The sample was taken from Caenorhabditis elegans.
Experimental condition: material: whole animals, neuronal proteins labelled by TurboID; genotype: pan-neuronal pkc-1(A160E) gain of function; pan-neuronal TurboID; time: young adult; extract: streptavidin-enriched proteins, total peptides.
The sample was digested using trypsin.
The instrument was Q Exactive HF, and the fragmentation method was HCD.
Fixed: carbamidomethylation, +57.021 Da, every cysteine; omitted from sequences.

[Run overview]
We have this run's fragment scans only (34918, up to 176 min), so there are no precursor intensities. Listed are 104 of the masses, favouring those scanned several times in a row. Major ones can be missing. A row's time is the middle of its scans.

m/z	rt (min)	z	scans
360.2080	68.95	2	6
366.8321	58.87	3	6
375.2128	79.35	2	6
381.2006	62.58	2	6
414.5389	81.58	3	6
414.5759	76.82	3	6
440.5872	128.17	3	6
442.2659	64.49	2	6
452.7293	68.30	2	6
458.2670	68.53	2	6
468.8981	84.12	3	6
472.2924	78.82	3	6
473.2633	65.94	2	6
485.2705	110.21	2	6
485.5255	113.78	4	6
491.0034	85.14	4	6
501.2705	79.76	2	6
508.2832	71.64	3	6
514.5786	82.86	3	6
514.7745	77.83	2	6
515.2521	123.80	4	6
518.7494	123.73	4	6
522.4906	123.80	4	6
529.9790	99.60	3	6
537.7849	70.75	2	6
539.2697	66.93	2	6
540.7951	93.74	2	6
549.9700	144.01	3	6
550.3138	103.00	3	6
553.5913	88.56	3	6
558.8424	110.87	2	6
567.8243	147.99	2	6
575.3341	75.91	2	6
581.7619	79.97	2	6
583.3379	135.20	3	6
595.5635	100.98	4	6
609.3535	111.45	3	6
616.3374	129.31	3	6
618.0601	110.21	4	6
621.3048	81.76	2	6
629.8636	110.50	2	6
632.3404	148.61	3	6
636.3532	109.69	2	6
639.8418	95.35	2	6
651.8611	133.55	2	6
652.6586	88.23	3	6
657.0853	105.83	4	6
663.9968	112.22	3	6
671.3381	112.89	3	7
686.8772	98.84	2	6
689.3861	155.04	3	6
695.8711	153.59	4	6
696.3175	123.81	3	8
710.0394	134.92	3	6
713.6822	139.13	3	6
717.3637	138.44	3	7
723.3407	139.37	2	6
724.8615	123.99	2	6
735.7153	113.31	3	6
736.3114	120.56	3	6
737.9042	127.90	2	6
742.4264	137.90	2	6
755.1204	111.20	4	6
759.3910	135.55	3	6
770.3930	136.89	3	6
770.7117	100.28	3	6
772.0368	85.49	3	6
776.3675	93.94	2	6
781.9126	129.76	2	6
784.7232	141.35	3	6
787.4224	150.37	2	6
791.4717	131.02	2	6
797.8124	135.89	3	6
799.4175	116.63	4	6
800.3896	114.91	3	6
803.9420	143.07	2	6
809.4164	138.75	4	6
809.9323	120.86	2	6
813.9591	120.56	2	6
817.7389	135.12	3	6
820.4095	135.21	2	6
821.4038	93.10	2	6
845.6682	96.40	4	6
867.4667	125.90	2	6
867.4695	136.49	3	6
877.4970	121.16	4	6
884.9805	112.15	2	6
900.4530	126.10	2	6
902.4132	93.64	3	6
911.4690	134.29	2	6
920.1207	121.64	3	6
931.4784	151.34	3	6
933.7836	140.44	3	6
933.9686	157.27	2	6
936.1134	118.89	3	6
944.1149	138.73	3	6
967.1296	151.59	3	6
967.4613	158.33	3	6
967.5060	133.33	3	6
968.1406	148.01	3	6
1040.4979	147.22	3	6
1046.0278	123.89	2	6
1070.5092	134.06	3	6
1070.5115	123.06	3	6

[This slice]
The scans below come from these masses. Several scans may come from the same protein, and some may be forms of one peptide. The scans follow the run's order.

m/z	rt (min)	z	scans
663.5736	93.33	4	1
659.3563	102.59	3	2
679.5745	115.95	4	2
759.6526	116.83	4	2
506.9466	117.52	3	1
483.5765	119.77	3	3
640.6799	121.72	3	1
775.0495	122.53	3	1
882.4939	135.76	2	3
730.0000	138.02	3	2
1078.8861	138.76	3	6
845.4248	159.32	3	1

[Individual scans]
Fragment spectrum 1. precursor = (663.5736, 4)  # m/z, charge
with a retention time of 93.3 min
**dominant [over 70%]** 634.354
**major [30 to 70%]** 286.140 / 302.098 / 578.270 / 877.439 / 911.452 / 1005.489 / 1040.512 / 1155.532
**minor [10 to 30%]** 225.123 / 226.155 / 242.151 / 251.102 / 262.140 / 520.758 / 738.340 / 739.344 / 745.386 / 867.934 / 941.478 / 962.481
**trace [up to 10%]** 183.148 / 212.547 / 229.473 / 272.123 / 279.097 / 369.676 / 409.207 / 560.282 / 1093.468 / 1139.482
Peak labels: y14^2 867.93 | y15^2 +S 911.45 | y17^2 +ST 1005.49 | b2 +IQ 242.15 | b2-NH3 225.12 | int(ADD) 302.10
Best candidate: IQADDVSTSGEDVKEREDFEIIR, probability 0.60
Protein: Diacylglycerol kinase (dgk-1, Q17860), if the peptide is right

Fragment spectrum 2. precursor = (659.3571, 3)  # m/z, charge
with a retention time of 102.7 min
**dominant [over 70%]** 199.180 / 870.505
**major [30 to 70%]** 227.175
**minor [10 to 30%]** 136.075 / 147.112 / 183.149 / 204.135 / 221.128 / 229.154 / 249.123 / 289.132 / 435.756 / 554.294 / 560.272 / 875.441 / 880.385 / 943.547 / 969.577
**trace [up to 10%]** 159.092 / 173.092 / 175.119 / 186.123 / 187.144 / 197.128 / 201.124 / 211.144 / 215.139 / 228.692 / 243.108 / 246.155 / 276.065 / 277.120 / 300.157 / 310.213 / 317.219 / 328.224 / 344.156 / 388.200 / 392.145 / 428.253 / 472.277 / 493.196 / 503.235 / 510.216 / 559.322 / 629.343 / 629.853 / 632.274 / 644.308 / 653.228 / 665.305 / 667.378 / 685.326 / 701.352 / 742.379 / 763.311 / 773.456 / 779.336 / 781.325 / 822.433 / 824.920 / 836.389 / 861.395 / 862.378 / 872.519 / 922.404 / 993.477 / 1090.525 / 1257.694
Peak labels: y1 +K 147.11 | y2 +G 204.14 | y3 +I 317.22 | y5 +NQ 559.32 | y7 +IT 773.46 | y8 +P 870.51 | y8^2 435.76 | y9 +V 969.58 | y11 +CK 1257.69 | y11^2 629.34 | y14^2 +FED 824.92 | y15^2 +T 875.44 | b2 +IL 227.18 | b3 +T 328.22 | y2-H2O 186.12 | y4-NH3 428.25 | y13-H2O^2 742.38 | b3-H2O 310.21 | b6-H2O 701.35 | b7-H2O 861.40 | a2 199.18 | int(PI-CO) 183.15 | int(LT-CO) 187.14 | int(VP) 197.13 | int(PI) 211.14 | int(LT) 215.14 | int(TF-CO) 221.13 | int(NQ) 243.11 | int(TF) 249.12 | int(DC) 276.07 | int(FE) 277.12 | int(CK) 289.13 | int(TNQ) 344.16 | int(CKV) 388.20 | int(FED) 392.15 | int(TFED) 493.20 | int(PITNQ) 554.29 | int(PITNQI) 667.38
Best candidate: ILTFEDCKVPITNQIGK, probability 0.99
Protein: Isobutyryl-CoA dehydrogenase, mitochondrial (acdh-9, Q95YB2)

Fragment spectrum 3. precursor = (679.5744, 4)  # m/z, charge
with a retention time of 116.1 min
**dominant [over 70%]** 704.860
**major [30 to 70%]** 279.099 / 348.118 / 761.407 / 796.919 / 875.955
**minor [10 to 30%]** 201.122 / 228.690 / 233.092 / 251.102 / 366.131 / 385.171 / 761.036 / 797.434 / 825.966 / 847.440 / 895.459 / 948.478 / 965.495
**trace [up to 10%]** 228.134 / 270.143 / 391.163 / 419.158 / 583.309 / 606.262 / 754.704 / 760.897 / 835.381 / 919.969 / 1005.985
Peak labels: y7 965.50 | y9^2 +TV 583.31 | y11^2 +GW 704.86 | y12^2 +L 761.41 | y13^2 +A 796.92 | y14^2 +T 847.44 | y15^2 +G 875.96 | b2 +YD 279.10 | b3 +S 366.13 | y7-NH3 948.48 | b3-H2O 348.12 | b4-H2O 419.16 | a2 251.10 | int(TV) 201.12 | int(PAT) 270.14 | int(PATD) 385.17
Best candidate: YDSAPATDGSGTALGWTVAWK[Methyl]NNYR, probability 0.35
Protein: Streptavidin (P22629, Streptomyces avidinii), a common contaminant, if the peptide is right

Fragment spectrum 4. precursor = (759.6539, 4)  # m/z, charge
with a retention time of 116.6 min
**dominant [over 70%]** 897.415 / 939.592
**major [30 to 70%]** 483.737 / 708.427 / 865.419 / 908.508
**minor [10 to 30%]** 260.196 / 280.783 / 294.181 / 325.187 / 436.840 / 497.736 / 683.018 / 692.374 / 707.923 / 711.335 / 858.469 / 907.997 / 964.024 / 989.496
Peak labels: y2 +LK 260.20 | y9 939.59 | y13^2 707.92 | y16^2 +DGE 858.47 | y17^2 +V 908.00 | b6 711.34 | b7 +W 897.42 | b8^2 +P 497.74 | int(PVQ) 325.19
Best candidate: ITTHEEWPVQVDGEPHIQPPGTITILK, probability 0.90
Protein: Diacylglycerol kinase (dgk-1, Q17860)

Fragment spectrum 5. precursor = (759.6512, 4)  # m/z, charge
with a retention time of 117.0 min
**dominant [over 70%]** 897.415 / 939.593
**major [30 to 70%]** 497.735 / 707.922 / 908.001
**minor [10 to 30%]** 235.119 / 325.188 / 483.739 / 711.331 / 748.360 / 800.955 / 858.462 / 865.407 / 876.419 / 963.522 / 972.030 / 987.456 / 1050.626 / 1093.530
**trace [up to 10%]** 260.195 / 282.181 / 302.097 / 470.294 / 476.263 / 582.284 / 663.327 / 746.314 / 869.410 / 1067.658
Same precursor as scan 4 and at about the same time. The peaks in common include scan 4's b6, b7, b8^2, y2, y9, y13^2, y16^2 and y17^2.
Peak labels: y2 +LK 260.20 | y9 939.59 | y9^2 470.29 | y10 +Q 1067.66 | y13^2 +PHI 707.92 | y15^2 +GE 800.96 | y16^2 +D 858.46 | y17^2 +V 908.00 | y18^2 +Q 972.03 | b5 582.28 | b6 +E 711.33 | b7 +W 897.42 | b8^2 +P 497.74 | b9 +V 1093.53 | y10-NH3 1050.63 | y18-NH3^2 963.52 | a7 869.41 | int(PH) 235.12 | int(DGE) 302.10 | int(PVQ) 325.19 | int(PHIQ) 476.26
Best candidate: ITTHEEWPVQVDGEPHIQPPGTITILK, probability 0.90
Protein: Diacylglycerol kinase (dgk-1, Q17860)

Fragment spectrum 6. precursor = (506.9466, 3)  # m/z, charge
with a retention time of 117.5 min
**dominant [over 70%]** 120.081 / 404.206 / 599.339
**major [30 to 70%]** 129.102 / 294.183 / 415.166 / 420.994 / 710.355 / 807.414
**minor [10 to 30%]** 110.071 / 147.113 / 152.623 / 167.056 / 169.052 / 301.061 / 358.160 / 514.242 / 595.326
Peak labels: y1 +K 147.11 | y2 +F 294.18 | y5 +MAV 595.33 | y6 +D 710.36 | y7 +P 807.41 | y7^2 404.21 | b5 599.34 | y1-H2O 129.10 | int(EDL) 358.16 | int(PDMA) 415.17 | immonium F 120.08
Best candidate: LKEDLLPDMAVFK, probability 0.99
Protein: Isobutyryl-CoA dehydrogenase, mitochondrial (acdh-9, Q95YB2)

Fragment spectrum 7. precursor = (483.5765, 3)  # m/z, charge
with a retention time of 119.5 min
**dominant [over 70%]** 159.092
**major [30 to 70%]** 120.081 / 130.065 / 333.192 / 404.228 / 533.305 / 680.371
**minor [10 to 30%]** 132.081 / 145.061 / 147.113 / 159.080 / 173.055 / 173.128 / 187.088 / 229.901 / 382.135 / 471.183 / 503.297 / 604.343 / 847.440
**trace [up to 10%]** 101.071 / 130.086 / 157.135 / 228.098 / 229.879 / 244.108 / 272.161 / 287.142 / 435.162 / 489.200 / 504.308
Peak labels: y1 +K 147.11 | y2 +W 333.19 | y3 +A 404.23 | y4 +V 503.30 | y5 +T 604.34 | y7 +GW 847.44 | b2 +DG 173.06 | y1-NH3 130.09 | b6-H2O 471.18 | a2 145.06 | int(GW) 244.11 | int(TVA) 272.16 | immonium W 159.09
Best candidate: DGSGTALGWTVAWK, probability 0.99
Protein: Streptavidin (P22629, Streptomyces avidinii), a common contaminant

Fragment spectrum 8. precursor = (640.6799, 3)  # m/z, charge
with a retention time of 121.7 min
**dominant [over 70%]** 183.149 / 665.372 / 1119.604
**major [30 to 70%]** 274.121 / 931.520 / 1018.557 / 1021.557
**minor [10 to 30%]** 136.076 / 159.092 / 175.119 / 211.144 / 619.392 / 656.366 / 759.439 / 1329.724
Peak labels: y1 +R 175.12 | y6 759.44 | y8 +TA 931.52 | y9 +S 1018.56 | y10 +T 1119.60 | y12 +PL 1329.72 | y12^2 665.37 | b2 +LC 274.12 | y12-H2O^2 656.37 | int(IP-CO) 183.15 | int(IP) 211.14
Best candidate: LCFGIPLTSTALEDVKR, probability 0.90
Protein: Mitochondrial Rho GTPase 1 (miro-1, Q94263)

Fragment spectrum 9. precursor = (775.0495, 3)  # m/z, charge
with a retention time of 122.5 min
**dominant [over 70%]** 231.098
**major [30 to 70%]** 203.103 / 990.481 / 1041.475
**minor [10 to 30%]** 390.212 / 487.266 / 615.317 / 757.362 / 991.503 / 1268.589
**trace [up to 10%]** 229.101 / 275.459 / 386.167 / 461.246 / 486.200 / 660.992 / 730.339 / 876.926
Peak labels: y3 +QSR 390.21 | y4 +P 487.27 | y5 +Q 615.32 | y6 +D 730.34 | y9 +SSH 1041.48 | y11 +NI 1268.59 | y17^2 990.48 | b2 +TE 231.10 | a2 203.10 | int(PM) 229.10 | int(PMEQ) 486.20
Best candidate: TELPMEQLLNISSHDQPQSR, probability 0.90
Protein: Diacylglycerol kinase (dgk-1, Q17860)

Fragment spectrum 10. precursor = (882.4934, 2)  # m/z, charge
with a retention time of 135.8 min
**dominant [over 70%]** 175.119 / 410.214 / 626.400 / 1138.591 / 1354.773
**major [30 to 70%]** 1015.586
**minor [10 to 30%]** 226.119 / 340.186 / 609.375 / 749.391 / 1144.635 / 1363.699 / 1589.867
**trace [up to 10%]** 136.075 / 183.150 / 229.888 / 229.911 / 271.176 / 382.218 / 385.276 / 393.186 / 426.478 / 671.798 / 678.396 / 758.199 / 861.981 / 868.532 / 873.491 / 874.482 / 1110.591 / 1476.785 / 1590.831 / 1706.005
Peak labels: none
Best candidate: no confident match

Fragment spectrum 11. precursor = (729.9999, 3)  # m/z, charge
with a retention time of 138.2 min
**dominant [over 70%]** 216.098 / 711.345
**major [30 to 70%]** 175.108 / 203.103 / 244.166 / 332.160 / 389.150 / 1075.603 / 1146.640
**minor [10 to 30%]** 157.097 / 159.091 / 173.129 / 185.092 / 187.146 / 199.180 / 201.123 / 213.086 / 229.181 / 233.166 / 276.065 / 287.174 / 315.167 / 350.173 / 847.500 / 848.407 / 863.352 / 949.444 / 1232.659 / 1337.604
Peak labels: y5 711.35 | y6 +H 848.41 | y7 +T 949.44 | y10 +MEQ 1337.60 | b2 +TT 203.10 | b3 +F 350.17 | b2-H2O 185.09 | b3-H2O 332.16 | a2 175.11 | int(DC) 276.07 | int(LDC) 389.15
Best candidate: TTFLDCLMEQTHPEFYR, probability 0.90
Protein: Tr-type G domain-containing protein (eftu-2, Q23463)

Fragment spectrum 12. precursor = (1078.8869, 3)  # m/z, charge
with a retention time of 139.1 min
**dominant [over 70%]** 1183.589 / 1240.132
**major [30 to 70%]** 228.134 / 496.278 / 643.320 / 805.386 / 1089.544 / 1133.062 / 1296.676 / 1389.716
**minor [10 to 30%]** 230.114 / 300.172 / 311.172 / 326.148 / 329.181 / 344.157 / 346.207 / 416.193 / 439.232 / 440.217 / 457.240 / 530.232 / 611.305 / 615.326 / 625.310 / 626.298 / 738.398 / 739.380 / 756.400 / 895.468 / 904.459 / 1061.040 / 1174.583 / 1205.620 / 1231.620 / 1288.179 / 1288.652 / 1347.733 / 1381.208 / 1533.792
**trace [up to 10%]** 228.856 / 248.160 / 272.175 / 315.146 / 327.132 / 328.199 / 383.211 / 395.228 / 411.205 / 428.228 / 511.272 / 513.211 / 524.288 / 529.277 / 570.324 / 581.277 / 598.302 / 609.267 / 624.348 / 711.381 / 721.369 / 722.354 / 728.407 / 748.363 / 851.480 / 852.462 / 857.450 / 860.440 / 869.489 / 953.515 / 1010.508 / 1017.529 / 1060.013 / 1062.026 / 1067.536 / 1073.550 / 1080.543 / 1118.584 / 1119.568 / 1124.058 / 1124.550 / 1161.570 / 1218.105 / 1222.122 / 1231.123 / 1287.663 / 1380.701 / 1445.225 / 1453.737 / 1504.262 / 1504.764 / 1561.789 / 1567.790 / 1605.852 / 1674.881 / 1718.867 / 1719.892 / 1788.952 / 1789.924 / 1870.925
Peak labels: y2 +TK 248.16 | y3 +F 395.23 | y4 +T 496.28 | y5 +D 611.31 | y6 +H 748.36 | y7 +G 805.39 | y8 +V 904.46 | y9 +L 1017.53 | y10 +T 1118.58 | y11 +S 1205.62 | y12 +K[Methyl] 1347.73 | y13 +W 1533.79 | y15 +NA 1718.87 | y16 +A 1789.92 | y16^2 895.47 | y18^2 +TE 1010.51 | y19^2 +T 1061.04 | y20^2 +G 1089.54 | y21^2 +S 1133.06 | y22^2 +T 1183.59 | y23^2 +L 1240.13 | y24^2 +L 1296.68 | y25^2 +W 1389.72 | y26^2 +Q 1453.74 | y27^2 +T 1504.26 | b2 +IN 228.13 | b3 +T 329.18 | b4 +Q 457.24 | b5 +W 643.32 | b6 +L 756.40 | b7 +L 869.49 | y20-H2O^2 1080.54 | y21-H2O^2 1124.06 | y21-NH3^2 1124.55 | y22-H2O^2 1174.58 | y23-H2O^2 1231.12 | y23-NH3^2 1231.62 | y24-H2O^2 1287.66 | y25-H2O^2 1380.70 | y25-NH3^2 1381.21 | y26-NH3^2 1445.23 | b3-H2O 311.17 | b4-H2O 439.23 | b4-NH3 440.22 | b5-H2O 625.31 | b5-NH3 626.30 | b6-H2O 738.40 | b6-NH3 739.38 | b7-H2O 851.48 | b7-NH3 852.46 | b8-NH3 953.52 | b17-NH3 1870.93 | a5 615.33 | a6 728.41 | int(TQ) 230.11 | int(WL-CO) 272.18 | int(WL) 300.17 | int(QW) 315.15 | int(NTQ-H2O) 326.15 | int(NTQ) 344.16 | int(TQW) 416.19 | int(QWL) 428.23 | int(TQWL) 529.28 | int(NTQW) 530.23 | y27^2 M+1 1504.76
Best candidate: INTQWLLTSGTTEANAWK[Methyl]STLVGHDTFTK, probability 0.90
Protein: Streptavidin (P22629, Streptomyces avidinii), a common contaminant

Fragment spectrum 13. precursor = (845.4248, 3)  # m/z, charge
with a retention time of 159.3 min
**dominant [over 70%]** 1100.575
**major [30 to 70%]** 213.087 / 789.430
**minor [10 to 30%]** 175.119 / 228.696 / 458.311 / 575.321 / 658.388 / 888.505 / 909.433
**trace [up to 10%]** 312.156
Peak labels: y1 +R 175.12 | y4 +LGI 458.31 | y6 +AE 658.39 | y7 +M 789.43 | y8 +V 888.51 | y10 +PD 1100.58 | b5 575.32 | int(PD) 213.09 | int(PDV) 312.16
Best candidate: IFSQVVGDVDTCLPDVMAELGIR, probability 0.90
Protein: Tr-type G domain-containing protein (eftu-2, Q23463)

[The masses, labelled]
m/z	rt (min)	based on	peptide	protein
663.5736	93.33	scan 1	IQADDVSTSGEDVKEREDFEIIR (uncertain)	dgk-1, if the peptide is right
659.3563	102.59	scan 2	ILTFEDCKVPITNQIGK	acdh-9
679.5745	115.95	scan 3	YDSAPATDGSGTALGWTVAWK[Methyl]NNYR (only a guess)	Streptavidin (P22629) of Streptomyces avidinii, a contaminant, if the peptide is right
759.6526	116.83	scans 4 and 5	ITTHEEWPVQVDGEPHIQPPGTITILK	dgk-1
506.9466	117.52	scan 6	LKEDLLPDMAVFK	acdh-9
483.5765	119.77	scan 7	DGSGTALGWTVAWK	Streptavidin (P22629) of Streptomyces avidinii, a contaminant
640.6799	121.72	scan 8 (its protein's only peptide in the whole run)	LCFGIPLTSTALEDVKR	miro-1 (rests on one peptide)
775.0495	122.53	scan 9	TELPMEQLLNISSHDQPQSR	dgk-1
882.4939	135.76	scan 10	unknown	-
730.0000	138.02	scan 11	TTFLDCLMEQTHPEFYR	eftu-2
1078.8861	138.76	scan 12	INTQWLLTSGTTEANAWK[Methyl]STLVGHDTFTK	Streptavidin (P22629) of Streptomyces avidinii, a contaminant
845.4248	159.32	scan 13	IFSQVVGDVDTCLPDVMAELGIR	eftu-2

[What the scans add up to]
- Scans 2 and 6: 2 peptides of Isobutyryl-CoA dehydrogenase, mitochondrial (acdh-9, Q95YB2). These scans cover residues 127-139 and 233-249 of its 409 residues.
- Scans 4, 5 and 9: 2 peptides of Diacylglycerol kinase (dgk-1, Q17860). These scans cover residues 220-239 and 855-881 of its 952 residues. Scan 1 may belong here too.
- Scans 7 and 12: 2 peptides of Streptavidin (P22629, Streptomyces avidinii), a common contaminant. These scans cover residues 91-104 and 128-156 of its 183 residues. Scan 3 may belong here too.
- Scans 11 and 13: 2 peptides of Tr-type G domain-containing protein (eftu-2, Q23463). These scans cover residues 146-162 and 384-406 of its 974 residues.